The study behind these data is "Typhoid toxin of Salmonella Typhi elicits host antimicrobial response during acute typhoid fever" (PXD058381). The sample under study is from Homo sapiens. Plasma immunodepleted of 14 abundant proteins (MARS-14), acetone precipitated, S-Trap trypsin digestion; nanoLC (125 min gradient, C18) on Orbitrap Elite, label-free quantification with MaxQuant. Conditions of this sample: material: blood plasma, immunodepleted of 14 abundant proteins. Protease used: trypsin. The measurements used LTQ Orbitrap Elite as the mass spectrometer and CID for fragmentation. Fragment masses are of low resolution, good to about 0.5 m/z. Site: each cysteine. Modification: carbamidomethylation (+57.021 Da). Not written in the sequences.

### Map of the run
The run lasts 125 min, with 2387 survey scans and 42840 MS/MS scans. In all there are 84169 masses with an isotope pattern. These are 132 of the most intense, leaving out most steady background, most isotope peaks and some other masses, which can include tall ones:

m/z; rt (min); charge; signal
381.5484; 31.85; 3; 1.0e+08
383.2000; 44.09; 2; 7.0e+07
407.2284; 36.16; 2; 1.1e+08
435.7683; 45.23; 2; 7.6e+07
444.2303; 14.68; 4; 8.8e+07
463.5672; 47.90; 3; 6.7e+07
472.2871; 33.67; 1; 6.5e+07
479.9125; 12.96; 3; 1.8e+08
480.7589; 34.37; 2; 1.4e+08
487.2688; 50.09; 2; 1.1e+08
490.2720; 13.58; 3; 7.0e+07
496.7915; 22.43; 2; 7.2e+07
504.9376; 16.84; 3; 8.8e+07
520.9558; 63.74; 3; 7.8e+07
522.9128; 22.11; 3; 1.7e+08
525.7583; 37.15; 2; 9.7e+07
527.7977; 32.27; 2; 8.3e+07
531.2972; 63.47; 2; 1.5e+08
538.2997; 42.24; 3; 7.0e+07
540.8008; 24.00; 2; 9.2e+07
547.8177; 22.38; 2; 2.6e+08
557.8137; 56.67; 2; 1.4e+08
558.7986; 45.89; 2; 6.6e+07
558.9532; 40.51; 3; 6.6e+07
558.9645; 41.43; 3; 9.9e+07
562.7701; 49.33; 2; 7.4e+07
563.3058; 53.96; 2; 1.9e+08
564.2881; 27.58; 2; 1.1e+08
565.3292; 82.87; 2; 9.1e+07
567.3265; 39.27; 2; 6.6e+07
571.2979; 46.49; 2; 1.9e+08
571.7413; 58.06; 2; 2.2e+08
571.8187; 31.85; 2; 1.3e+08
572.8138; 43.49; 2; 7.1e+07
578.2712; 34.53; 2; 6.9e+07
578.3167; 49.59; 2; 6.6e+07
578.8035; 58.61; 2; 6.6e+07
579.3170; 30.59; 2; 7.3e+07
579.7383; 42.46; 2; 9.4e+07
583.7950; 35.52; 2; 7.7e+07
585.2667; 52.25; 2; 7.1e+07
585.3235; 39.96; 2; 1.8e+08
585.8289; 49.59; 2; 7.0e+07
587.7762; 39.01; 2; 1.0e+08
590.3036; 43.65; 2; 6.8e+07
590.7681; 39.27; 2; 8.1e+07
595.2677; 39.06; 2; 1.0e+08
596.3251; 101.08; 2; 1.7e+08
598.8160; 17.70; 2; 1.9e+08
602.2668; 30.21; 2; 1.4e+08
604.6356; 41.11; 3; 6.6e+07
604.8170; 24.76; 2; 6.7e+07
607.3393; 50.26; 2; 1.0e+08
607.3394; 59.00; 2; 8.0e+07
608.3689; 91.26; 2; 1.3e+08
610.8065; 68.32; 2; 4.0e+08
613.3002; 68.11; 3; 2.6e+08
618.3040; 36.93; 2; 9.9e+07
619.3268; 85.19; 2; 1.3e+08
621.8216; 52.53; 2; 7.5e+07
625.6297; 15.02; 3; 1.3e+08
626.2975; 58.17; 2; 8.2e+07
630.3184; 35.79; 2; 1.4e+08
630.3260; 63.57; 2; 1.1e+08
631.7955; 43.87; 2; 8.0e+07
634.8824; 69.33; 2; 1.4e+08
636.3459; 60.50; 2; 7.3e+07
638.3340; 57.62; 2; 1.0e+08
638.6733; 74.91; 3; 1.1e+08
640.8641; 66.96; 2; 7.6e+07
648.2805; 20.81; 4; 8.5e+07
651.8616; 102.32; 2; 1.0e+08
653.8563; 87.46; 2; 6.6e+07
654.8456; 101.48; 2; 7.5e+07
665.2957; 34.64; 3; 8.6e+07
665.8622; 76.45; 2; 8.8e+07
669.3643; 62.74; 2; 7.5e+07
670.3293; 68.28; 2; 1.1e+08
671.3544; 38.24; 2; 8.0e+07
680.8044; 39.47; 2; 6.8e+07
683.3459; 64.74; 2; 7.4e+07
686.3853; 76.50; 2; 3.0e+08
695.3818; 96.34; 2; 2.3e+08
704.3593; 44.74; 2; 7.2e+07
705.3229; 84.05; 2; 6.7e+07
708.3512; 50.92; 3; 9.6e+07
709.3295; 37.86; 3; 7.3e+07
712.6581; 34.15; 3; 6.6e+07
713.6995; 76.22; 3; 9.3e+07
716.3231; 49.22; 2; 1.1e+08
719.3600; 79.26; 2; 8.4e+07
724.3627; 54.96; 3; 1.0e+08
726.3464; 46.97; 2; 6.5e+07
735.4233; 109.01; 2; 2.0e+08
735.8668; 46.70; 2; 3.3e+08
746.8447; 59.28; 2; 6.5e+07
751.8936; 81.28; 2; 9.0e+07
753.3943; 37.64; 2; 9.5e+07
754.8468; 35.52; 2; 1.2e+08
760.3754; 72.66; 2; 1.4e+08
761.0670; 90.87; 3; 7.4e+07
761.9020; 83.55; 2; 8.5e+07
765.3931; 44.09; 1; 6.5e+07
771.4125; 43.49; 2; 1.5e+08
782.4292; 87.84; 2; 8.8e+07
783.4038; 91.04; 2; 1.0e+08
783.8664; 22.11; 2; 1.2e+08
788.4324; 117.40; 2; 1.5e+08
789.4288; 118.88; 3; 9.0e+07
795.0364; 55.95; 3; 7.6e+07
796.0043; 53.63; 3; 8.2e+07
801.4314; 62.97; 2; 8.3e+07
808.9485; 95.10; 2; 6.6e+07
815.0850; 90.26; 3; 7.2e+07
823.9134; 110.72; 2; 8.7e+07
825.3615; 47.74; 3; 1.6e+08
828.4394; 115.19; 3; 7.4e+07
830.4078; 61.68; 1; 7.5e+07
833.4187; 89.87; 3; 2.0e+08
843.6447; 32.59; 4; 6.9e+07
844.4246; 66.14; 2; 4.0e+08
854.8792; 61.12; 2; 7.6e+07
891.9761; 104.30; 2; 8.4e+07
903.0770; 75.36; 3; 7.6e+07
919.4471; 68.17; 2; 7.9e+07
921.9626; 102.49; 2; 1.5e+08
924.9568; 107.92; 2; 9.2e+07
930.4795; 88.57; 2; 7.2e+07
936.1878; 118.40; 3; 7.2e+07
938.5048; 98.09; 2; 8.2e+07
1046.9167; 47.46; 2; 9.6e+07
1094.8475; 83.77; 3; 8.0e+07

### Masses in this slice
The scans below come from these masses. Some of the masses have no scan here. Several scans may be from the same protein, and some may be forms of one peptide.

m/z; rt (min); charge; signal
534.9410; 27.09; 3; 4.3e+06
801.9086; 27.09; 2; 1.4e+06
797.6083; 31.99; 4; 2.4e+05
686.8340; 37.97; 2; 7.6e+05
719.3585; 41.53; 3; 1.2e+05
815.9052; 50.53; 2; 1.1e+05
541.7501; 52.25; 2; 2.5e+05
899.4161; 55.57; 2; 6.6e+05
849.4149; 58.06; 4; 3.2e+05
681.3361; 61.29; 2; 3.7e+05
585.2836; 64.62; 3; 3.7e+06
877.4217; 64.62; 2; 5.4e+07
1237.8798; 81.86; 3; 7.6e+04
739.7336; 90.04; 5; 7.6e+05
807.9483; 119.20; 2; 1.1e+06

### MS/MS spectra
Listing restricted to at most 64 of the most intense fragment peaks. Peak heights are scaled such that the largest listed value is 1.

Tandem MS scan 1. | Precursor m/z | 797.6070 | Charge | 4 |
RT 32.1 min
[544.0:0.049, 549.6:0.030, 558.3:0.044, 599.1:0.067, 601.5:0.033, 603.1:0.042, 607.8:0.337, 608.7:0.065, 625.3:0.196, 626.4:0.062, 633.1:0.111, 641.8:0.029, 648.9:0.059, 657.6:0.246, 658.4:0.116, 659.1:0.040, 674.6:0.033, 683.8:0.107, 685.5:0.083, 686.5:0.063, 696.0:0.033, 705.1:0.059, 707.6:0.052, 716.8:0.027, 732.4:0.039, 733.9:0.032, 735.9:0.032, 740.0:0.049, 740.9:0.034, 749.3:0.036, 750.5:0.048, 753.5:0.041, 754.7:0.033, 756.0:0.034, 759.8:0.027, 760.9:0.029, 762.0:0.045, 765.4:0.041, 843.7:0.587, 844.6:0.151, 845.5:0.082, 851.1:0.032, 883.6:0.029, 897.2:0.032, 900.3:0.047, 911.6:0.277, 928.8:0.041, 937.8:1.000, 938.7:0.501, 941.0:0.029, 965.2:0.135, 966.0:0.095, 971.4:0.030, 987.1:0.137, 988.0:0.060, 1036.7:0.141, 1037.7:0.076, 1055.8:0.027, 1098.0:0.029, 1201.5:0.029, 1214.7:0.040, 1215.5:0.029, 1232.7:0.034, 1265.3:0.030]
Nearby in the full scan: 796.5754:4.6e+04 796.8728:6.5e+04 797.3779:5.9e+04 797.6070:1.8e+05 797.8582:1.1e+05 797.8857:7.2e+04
Peptide candidates:
- HPYTGPSCSQVVPVCRPNPCQN[Deamidated]GATCSR, 10%
- HPYTGPSCSQVVPVCRPNPCQNGATCSR isolated at M+1, 10%
- HPYTGPSCSQVVPVCRPN[Deamidated]PCQNGATCSR, 5%
- none of these, 75%
Explained peaks (first sequence): b11 2+ = 607.8 | a6 = 625.3 | y11 2+ or y6-H2O = 633.1 | b12 2+ = 657.6 | b8 = 900.3 | y16 2+ = 937.8 | b11 = 1214.7 | b11 isotope = 1215.5

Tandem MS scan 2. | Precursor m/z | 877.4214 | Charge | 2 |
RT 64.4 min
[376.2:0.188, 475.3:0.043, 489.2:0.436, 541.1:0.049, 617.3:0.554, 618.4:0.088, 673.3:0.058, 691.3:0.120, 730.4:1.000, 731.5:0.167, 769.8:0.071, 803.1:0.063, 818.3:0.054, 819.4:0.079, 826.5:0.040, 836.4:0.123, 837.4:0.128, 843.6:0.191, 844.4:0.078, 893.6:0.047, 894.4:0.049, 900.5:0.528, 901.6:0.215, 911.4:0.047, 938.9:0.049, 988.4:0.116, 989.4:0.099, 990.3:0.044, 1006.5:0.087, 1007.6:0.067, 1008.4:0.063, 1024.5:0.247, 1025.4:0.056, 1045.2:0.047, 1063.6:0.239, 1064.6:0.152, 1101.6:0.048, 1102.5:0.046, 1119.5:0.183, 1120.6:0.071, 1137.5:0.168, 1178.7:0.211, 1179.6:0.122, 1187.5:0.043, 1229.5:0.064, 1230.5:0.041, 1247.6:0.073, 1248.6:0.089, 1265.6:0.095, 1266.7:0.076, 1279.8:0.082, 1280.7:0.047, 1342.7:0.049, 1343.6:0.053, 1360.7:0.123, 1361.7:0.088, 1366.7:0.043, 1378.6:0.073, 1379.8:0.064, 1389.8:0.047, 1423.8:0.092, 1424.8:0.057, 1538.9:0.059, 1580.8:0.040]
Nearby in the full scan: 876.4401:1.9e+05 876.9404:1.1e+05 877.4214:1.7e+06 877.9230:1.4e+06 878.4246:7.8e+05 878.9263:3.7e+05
Peptide candidates:
- NTDGSTDYGILQINSR, 99%
Explained peaks: y3 = 376.2 | b5 = 475.3 | y4 = 489.2 | y5 = 617.3 | y5 isotope = 618.4 | b7-H2O = 673.3 | b7 = 691.3 | y6 = 730.4 | y6 isotope = 731.5 | y14 2+ = 769.8 | y7-NH3 = 826.5 | b8-H2O = 836.4 | b8-NH3 = 837.4 | y7 = 843.6 | y7 isotope = 844.4 | b9-NH3 = 894.4 | y8 = 900.5 | y8 isotope = 901.6 | b9 = 911.4 | b10-H2O = 1006.5 | b10-H2O isotope = 1007.6 | b10 = 1024.5 | b10 isotope = 1025.4 | y9 = 1063.6 | y9 isotope = 1064.6 | b11-H2O = 1119.5 | b11 = 1137.5 | y10 = 1178.7 | y10 isotope = 1179.6 | b12-H2O = 1247.6 | b12-NH3 = 1248.6 | b12 = 1265.6 | b12 isotope = 1266.7 | y11 = 1279.8 | y11 isotope = 1280.7 | b13-H2O = 1360.7 | y12 = 1366.7 | b13 = 1378.6 | b13 isotope = 1379.8 | y13 = 1423.8 | y13 isotope = 1424.8 | y14 = 1538.9

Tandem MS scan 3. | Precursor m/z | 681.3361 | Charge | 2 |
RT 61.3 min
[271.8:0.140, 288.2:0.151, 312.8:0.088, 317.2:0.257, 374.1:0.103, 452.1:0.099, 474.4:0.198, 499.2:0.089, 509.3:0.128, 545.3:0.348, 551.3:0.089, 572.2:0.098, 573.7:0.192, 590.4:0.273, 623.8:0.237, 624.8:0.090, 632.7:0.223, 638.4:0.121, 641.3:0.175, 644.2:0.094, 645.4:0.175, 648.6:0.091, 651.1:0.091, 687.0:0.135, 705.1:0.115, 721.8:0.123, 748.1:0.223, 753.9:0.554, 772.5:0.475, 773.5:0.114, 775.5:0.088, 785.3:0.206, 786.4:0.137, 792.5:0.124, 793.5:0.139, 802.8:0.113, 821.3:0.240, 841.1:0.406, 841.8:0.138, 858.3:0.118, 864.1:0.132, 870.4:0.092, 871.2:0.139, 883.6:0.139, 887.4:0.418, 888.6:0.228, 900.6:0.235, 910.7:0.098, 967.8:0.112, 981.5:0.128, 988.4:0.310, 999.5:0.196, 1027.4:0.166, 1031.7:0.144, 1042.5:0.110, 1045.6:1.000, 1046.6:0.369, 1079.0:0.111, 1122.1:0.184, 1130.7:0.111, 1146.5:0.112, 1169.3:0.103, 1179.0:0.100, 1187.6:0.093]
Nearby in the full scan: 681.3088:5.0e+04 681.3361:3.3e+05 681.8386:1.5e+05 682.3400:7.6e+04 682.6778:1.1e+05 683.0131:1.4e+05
Peptide candidates:
- [Formyl]-CKGTDVQAWIR, 85%
- none of these, 15%
Explained peaks: y2 = 288.2 | b2 = 317.2 | b3 = 374.1 | y3 = 474.4 | y4 = 545.3 | b5-H2O = 572.2 | b5 = 590.4 | y6 = 772.5 | y6 isotope = 773.5 | b8-H2O or y7-NH3 = 870.4 | y7 = 887.4 | y7 isotope = 888.6 | y8 = 988.4 | y9 = 1045.6 | y9 isotope = 1046.6 | b10 = 1187.6

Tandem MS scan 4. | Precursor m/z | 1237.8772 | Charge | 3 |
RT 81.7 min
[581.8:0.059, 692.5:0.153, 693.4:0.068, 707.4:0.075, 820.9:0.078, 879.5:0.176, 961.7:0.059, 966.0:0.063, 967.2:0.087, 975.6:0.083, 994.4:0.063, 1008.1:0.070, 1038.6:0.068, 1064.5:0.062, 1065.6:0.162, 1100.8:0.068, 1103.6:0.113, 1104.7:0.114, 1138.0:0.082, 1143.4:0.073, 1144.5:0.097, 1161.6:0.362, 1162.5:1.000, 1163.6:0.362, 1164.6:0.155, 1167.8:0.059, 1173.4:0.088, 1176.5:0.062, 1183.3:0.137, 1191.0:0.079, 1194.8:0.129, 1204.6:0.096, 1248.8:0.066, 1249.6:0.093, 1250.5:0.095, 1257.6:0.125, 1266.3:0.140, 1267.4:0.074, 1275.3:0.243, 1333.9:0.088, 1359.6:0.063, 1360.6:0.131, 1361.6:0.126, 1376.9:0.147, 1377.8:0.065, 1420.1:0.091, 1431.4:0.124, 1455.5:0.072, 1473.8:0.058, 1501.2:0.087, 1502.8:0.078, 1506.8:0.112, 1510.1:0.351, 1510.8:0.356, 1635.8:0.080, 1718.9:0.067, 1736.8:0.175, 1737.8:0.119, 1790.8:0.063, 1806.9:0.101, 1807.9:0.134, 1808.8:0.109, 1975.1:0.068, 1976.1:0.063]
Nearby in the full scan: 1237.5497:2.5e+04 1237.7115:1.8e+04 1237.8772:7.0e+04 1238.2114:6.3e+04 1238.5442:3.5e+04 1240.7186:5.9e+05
Peptide candidates:
- ADDKVYPGEQYTYM[Oxidation]LLATEEQSPGEGDGN[Deamidated]CVTR isolated at M+1, 90%
Explained peaks: y11 2+ = 581.8 | b6 = 692.5 | b6 isotope = 693.4 | y6 = 707.4 | y8 = 879.5 | b9 = 975.6 | b18 2+ = 1038.6 | y10 = 1065.6 | b10 = 1103.6 | y11-H2O = 1144.5 | y11 = 1162.5 | y11 isotope = 1163.6 | b20 2+ = 1167.8 | b11-H2O = 1248.8 | y12 = 1249.6 | b22-H2O 2+ = 1266.3 | b22 2+ = 1275.3 | y13-NH3 = 1360.6 | y13-NH3 isotope = 1361.6 | y14 = 1506.8 | y27 2+ = 1510.1 | y15 = 1635.8 | y16 = 1736.8 | y16 isotope = 1737.8 | y17 = 1807.9 | y17 isotope = 1808.8 | b17 = 1975.1 | b17 isotope = 1976.1

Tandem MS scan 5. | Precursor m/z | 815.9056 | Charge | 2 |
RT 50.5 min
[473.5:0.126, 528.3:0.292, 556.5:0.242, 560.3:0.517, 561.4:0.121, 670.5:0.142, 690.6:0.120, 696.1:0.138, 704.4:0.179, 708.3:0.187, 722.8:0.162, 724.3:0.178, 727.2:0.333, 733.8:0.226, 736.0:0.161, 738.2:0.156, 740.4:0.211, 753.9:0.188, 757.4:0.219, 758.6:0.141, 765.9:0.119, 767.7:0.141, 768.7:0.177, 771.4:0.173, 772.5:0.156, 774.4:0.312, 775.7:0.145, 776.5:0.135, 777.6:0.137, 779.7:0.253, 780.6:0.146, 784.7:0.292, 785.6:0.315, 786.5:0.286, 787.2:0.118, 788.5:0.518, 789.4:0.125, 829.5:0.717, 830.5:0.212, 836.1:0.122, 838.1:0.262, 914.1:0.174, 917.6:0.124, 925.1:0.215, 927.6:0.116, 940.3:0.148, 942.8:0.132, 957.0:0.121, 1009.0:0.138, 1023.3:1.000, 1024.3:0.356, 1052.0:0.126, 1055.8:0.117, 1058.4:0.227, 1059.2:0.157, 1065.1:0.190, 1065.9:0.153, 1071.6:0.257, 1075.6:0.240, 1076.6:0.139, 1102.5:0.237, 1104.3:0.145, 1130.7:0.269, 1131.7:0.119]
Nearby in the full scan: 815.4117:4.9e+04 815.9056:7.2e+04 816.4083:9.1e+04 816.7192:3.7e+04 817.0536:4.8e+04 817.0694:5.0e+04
Peptide candidates: no reliable match

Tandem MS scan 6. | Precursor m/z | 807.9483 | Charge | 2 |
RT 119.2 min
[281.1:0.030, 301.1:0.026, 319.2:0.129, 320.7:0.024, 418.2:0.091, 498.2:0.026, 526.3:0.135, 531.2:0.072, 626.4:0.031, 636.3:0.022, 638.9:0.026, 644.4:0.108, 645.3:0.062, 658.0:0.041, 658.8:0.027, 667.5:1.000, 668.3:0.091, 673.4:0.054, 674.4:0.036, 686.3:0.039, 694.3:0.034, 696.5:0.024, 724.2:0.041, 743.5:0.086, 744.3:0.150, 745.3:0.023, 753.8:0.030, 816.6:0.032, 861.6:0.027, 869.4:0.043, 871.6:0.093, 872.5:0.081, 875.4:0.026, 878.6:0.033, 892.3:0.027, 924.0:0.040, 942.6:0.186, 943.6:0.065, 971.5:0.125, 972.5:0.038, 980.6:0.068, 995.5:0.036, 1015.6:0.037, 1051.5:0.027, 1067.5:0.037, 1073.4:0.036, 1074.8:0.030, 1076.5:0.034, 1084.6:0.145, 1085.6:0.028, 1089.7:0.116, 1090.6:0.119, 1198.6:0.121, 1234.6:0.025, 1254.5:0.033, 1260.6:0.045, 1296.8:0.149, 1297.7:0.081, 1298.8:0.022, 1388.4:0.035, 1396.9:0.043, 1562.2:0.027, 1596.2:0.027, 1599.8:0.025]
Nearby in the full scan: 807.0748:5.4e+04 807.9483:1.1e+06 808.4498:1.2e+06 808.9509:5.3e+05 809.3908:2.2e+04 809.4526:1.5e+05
Peptide candidates:
- [Gln->pyro-Glu]-QGIPFFAQVLLVDGK, 99%
Explained peaks: y3 = 319.2 | y4 = 418.2 | a5 = 498.2 | b5 = 526.3 | y5 = 531.2 | y6-H2O = 626.4 | y6 = 644.4 | y12 2+ = 667.5 | b6 = 673.4 | y13 2+ = 724.2 | y7 = 743.5 | b7 = 744.3 | b7 isotope = 745.3 | y8 = 871.6 | y9 = 942.6 | b9 = 971.5 | b9 isotope = 972.5 | b10-NH3 = 1067.5 | b10 = 1084.6 | b10 isotope = 1085.6 | y10 = 1089.7 | b12 = 1296.8 | b12 isotope = 1297.7

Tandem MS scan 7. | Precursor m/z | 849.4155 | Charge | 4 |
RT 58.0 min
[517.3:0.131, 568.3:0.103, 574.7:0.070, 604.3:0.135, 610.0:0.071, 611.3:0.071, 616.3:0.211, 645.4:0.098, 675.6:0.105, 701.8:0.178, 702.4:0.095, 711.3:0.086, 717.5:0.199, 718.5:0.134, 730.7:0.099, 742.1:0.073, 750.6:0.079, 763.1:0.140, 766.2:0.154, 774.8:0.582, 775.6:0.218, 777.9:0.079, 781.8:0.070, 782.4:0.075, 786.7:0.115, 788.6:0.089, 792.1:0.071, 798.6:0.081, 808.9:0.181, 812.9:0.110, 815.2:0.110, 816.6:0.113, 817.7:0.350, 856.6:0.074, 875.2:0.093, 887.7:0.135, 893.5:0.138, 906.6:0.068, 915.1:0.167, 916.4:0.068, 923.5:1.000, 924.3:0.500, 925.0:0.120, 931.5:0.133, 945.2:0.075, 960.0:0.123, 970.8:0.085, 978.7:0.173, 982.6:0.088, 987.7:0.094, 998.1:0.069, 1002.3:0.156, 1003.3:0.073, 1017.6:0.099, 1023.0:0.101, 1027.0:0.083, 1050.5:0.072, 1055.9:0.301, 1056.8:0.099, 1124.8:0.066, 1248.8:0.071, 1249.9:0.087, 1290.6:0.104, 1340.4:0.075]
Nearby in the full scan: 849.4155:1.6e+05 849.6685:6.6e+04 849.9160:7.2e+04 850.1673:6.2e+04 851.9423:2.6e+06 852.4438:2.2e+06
Peptide candidates:
- IAYKNWETEITAQPDGGKTENCAVLSGAANGK isolated at M+1, 85%
- none of these, 15%
Explained peaks: y6 = 517.3 | b9 2+ = 568.3 | y7 = 604.3 | b11 2+ = 675.6 | y8 = 717.5 | b13 2+ = 774.8 | y9 = 816.6 | y17 2+ = 817.7 | y18 2+ = 875.2 | y10 = 887.7 | b24 3+ = 893.5 | y19 2+ = 923.5 | b26 3+ = 960.0 | y20 2+ = 987.7 | b18 2+ = 1002.3 | y21 2+ = 1023.0 | b10 = 1248.8 | y13 = 1290.6

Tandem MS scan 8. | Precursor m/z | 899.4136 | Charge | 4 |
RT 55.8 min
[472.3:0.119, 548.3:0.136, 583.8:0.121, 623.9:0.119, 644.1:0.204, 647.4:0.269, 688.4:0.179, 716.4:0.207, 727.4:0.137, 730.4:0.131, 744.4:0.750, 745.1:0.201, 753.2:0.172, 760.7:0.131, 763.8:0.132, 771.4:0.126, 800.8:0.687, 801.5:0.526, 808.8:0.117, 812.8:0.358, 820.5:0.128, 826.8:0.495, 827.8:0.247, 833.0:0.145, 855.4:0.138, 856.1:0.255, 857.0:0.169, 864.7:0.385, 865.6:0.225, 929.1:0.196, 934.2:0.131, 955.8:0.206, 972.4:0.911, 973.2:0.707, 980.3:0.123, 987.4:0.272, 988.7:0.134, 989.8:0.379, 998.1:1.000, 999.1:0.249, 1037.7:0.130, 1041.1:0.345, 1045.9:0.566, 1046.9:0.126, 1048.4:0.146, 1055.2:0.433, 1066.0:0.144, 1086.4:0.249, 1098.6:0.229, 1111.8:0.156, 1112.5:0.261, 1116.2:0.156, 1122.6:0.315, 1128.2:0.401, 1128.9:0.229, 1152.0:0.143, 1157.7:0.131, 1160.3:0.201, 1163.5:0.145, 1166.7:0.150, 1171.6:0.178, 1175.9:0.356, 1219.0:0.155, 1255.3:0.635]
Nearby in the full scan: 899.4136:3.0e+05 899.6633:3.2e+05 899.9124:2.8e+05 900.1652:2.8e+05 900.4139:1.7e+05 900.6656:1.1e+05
Peptide candidates:
- VLNCDKQEVCEEFSQQLNSN[Deamidated]GCITQQVHTK, 75%
- VLNCDKQEVCEEFSQQLN[Deamidated]SNGCITQQVHTK, 15%
Explained peaks (first sequence): b10 2+ = 623.9 | b11 2+ = 688.4 | b6 = 730.4 | y13 2+ = 744.4 | b13 2+ = 826.8 | y15 2+ = 864.7 | y16 2+ = 929.1 | b15 2+ = 934.2 | y17 2+ = 972.4 | b8 = 987.4 | b16 2+ = 998.1 | y18 2+ = 1045.9 | b9 = 1086.4 | b18 2+ = 1111.8 | y28 3+ = 1128.2 | y10 = 1171.6 | y21 2+ = 1255.3

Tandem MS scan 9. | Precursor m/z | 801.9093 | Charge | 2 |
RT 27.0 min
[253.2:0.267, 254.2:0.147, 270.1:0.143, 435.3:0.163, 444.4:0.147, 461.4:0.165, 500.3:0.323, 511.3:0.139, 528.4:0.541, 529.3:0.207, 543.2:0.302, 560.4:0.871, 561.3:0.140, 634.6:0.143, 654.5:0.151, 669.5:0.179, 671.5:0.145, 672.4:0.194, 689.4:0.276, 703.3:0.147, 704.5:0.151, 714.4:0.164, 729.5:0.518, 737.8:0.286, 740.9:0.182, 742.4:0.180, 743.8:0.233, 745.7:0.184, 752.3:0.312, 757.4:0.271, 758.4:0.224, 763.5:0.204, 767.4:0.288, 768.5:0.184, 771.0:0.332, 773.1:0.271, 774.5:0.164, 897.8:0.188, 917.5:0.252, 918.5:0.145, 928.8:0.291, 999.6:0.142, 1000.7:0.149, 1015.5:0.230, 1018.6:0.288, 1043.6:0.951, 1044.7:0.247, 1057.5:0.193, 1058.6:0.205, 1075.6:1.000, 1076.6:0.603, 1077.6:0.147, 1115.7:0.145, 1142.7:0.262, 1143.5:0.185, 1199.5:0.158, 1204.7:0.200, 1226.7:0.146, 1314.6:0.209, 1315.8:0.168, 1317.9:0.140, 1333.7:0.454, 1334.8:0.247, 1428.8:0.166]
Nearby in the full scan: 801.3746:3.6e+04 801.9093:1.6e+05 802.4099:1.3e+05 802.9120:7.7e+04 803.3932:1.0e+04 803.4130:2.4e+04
Peptide candidates:
- IREEGTDLEVTANR, 99%
Explained peaks: b2-NH3 = 253.2 | b2 = 270.1 | y4 = 461.4 | a4 = 500.3 | b4-NH3 = 511.3 | b4 = 528.4 | b4 isotope = 529.3 | y5 = 560.4 | y5 isotope = 561.3 | b6-NH3 = 669.5 | y6-H2O = 671.5 | y6-NH3 = 672.4 | y6 = 689.4 | y13 2+ = 745.7 | y8 = 917.5 | y8 isotope = 918.5 | y9 = 1018.6 | b9 = 1043.6 | b9 isotope = 1044.7 | y10-NH3 = 1058.6 | y10 = 1075.6 | y10 isotope = 1076.6 | b10 = 1142.7 | b10 isotope = 1143.5 | y11 = 1204.7 | b11-NH3 = 1226.7 | b12 = 1314.6 | b12 isotope = 1315.8 | y12 = 1333.7 | y12 isotope = 1334.8 | b13 = 1428.8

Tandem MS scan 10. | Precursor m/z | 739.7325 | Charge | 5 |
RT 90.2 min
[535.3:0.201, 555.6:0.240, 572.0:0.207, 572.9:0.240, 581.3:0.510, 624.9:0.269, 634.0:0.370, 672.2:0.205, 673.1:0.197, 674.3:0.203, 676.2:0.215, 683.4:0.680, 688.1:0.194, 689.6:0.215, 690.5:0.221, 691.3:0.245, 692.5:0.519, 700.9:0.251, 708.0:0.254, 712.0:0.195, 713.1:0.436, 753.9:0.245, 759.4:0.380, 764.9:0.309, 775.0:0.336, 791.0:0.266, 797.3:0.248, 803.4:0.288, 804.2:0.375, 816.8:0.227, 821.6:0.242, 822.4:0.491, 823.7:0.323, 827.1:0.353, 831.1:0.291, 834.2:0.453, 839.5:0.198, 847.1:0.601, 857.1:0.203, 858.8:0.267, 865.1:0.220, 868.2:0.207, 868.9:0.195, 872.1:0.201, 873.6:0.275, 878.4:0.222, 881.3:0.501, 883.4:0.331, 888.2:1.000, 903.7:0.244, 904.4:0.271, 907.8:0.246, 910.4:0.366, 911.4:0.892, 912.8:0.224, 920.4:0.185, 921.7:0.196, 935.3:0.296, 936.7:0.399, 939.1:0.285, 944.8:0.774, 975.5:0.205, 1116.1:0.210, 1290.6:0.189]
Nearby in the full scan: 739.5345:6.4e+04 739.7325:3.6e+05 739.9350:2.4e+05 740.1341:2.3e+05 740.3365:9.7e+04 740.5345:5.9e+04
Peptide candidates:
- ADDKVYPGEQYTYMLLATEEQSPGEGDGNCVTR isolated at M+1, 80%
- ADDKVYPGEQYTYMLLATEEQ[Deamidated]SPGEGDGNCVTR, 5%
- none of these, 15%
Explained peaks (first sequence): y4 = 535.3 | y11 2+ = 581.3 | y12 2+ or b11-H2O 2+ = 624.9 | b11 2+ = 634.0 | b6-H2O = 674.3 | b6 = 692.5 | y7-H2O = 803.4 | y8 = 878.4 | b15 2+ = 888.2 | y17 2+ = 904.4 | b16 2+ = 944.8 | b9 = 975.5

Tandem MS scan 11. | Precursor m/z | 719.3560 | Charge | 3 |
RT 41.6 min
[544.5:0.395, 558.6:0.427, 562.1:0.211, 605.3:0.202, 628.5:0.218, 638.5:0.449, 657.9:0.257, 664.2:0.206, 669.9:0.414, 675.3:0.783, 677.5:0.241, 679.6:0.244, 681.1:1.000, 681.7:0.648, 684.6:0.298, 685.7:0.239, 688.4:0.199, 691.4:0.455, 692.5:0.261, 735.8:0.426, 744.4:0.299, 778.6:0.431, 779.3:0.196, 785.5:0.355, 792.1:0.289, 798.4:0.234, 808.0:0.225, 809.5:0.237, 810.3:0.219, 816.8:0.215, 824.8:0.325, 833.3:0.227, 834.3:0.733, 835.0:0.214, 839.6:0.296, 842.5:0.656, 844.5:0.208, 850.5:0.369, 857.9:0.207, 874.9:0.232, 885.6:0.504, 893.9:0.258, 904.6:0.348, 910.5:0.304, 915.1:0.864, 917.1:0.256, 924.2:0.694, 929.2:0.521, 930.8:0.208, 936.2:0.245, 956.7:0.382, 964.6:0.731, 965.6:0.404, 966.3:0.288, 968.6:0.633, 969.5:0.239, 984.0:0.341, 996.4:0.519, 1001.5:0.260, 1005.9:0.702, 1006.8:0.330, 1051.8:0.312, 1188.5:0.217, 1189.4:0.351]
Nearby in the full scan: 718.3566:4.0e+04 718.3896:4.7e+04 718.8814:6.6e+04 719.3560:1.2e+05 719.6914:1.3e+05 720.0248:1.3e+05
Peptide candidates:
- N[Deamidated]LASRPYTFHSHGITYYK, 85%
- none of these, 15%
Explained peaks: b15 3+ = 562.1 | b11 2+ = 638.5 | y11 2+ = 677.5 | y17 3+ = 681.1 | b13 2+ = 735.8 | y6 = 744.4 | b14 2+ = 792.1 | b15 2+ = 842.5 | y14 2+ = 885.6 | b8 = 904.6 | b16 2+ = 924.2 | y15 2+ = 929.2 | y16 2+ = 964.6 | y8 = 968.6 | y8 isotope = 969.5 | b17 2+ = 1005.9 | b10 = 1188.5

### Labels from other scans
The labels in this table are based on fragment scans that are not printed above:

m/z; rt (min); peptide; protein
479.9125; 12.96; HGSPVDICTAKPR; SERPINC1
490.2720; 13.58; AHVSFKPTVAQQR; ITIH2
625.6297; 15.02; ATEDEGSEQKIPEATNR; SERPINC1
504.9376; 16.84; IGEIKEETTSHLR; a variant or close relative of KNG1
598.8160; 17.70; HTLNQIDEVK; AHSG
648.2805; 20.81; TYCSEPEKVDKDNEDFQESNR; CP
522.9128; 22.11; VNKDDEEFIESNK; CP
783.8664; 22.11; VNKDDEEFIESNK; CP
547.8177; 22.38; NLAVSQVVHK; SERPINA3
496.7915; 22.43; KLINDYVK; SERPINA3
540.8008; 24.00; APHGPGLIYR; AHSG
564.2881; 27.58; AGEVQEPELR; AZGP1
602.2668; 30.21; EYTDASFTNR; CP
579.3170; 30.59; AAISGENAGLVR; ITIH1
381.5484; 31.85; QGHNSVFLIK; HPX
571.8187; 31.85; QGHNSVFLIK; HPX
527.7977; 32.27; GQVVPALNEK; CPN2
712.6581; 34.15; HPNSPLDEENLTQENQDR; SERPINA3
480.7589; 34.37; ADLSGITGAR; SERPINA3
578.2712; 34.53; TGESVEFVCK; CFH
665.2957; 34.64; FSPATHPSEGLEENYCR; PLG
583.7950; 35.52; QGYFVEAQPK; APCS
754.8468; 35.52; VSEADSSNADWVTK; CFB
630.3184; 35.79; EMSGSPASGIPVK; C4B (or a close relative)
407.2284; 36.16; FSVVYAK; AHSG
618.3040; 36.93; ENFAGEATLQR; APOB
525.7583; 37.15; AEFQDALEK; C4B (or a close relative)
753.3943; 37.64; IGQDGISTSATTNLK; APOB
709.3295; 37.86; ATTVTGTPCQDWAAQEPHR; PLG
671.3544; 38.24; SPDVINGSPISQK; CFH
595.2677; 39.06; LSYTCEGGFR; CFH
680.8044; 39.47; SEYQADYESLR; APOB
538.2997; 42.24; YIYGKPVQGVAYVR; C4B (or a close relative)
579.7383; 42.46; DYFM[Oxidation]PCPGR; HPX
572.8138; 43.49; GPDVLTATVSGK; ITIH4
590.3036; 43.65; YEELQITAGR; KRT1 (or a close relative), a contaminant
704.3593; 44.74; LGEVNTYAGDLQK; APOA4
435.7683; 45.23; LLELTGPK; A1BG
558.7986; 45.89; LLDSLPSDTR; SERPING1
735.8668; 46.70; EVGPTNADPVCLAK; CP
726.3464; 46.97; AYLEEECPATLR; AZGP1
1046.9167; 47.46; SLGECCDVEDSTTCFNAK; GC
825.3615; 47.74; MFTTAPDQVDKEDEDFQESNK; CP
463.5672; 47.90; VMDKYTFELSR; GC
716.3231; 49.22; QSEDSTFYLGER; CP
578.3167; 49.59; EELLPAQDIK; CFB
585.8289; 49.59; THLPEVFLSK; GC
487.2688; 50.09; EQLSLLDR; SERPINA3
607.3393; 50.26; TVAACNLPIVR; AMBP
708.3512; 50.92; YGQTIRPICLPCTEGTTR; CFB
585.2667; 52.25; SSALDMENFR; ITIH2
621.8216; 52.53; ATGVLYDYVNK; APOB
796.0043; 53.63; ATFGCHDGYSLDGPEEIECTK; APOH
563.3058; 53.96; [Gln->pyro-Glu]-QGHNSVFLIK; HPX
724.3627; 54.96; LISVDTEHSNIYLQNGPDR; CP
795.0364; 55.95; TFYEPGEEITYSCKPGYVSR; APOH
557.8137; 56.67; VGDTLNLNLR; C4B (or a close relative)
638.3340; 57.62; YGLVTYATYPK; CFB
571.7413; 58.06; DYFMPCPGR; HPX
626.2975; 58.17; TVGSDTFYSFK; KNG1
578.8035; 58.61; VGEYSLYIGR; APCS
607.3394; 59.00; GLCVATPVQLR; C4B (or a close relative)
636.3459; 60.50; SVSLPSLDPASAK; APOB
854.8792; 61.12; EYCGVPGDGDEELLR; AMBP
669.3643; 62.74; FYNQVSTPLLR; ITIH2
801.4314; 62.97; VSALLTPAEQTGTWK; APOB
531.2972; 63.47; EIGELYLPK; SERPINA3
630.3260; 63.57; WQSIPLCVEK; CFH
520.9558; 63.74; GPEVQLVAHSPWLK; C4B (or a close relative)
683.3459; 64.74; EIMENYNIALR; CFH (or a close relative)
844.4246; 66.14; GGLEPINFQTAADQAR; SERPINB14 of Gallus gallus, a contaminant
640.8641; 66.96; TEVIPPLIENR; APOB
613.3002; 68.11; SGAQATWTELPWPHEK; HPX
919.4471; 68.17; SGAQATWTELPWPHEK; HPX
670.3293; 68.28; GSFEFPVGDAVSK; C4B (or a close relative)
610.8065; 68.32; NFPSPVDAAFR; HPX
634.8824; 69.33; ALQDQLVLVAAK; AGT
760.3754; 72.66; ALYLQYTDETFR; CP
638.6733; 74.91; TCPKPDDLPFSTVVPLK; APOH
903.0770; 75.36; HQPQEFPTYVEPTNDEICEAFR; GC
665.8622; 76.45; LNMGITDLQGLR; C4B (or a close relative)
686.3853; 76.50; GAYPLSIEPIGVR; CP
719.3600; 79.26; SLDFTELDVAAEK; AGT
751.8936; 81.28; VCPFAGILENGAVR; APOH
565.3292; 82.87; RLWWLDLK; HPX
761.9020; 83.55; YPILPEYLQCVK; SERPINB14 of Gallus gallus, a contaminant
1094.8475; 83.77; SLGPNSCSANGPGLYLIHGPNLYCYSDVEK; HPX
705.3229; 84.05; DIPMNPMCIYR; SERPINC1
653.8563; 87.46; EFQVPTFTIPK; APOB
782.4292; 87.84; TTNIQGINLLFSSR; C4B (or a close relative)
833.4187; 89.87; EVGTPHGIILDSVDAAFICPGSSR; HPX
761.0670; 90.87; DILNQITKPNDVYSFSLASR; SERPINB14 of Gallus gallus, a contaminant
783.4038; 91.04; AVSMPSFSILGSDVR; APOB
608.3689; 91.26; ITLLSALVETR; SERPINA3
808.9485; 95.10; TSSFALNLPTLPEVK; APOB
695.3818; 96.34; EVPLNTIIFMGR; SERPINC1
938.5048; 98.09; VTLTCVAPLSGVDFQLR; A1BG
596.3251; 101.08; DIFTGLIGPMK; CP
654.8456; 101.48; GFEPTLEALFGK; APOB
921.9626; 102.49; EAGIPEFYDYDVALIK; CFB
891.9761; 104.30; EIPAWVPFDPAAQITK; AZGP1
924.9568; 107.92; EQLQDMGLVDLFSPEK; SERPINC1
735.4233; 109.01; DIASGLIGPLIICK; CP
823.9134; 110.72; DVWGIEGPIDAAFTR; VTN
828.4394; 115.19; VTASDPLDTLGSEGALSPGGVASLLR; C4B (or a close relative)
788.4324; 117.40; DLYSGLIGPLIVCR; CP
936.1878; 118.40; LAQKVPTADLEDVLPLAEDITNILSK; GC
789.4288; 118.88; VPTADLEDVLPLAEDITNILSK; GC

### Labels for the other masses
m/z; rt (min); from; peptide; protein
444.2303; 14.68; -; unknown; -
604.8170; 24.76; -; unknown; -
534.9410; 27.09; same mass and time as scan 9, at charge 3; IREEGTDLEVTANR; PZP
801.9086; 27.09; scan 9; IREEGTDLEVTANR; PZP
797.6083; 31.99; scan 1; HPYTGPSCSQVVPVCRPNPCQN[Deamidated]GATCSR (only a guess); HABP2, if the peptide is right
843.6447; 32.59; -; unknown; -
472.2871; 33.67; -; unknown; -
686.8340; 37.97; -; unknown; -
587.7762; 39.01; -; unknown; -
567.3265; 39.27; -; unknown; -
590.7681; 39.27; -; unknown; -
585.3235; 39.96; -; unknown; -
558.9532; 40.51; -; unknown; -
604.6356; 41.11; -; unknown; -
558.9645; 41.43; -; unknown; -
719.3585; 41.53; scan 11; N[Deamidated]LASRPYTFHSHGITYYK; CP
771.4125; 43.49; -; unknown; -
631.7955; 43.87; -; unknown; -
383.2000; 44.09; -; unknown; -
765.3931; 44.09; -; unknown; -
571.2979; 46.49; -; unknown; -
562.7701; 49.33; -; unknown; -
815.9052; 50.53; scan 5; unknown; -
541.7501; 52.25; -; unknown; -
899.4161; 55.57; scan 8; VLNCDKQEVCEEFSQQLNSN[Deamidated]GCITQQVHTK (site uncertain); PZP
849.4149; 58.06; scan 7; IAYKNWETEITAQPDGGKTENCAVLSGAANGK isolated at M+1; CLEC3B
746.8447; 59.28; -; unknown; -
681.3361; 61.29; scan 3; [Formyl]-CKGTDVQAWIR; LYZ of Gallus gallus, a contaminant
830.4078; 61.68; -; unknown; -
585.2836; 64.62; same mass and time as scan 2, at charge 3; NTDGSTDYGILQINSR; LYZ of Gallus gallus, a contaminant
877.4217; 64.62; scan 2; NTDGSTDYGILQINSR; LYZ of Gallus gallus, a contaminant
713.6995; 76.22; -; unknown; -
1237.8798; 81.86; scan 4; ADDKVYPGEQYTYM[Oxidation]LLATEEQSPGEGDGN[Deamidated]CVTR isolated at M+1; CP
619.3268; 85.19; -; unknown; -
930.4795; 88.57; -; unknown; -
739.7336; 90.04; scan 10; ADDKVYPGEQYTYMLLATEEQSPGEGDGNCVTR isolated at M+1 (modification uncertain); CP
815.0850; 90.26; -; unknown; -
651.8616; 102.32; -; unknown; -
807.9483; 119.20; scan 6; [Gln->pyro-Glu]-QGIPFFAQVLLVDGK; PZP

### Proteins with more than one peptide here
- Scans 2 and 3: 2 peptides of Lysozyme C (LYZ, P00698, Gallus gallus), a common contaminant. These scans cover residues 64-79 and 133-143 of its 147 residues.
- Scans 4, 10 and 11: 2 peptides of Ceruloplasmin (CP, P00450). These scans cover residues 111-128 and 145-177 of its 1065 residues.
- Scans 6, 8 and 9: 3 peptides of Pregnancy zone protein (PZP, P20742). These scans cover residues 274-303, 322-335 and 357-371 of its 1482 residues.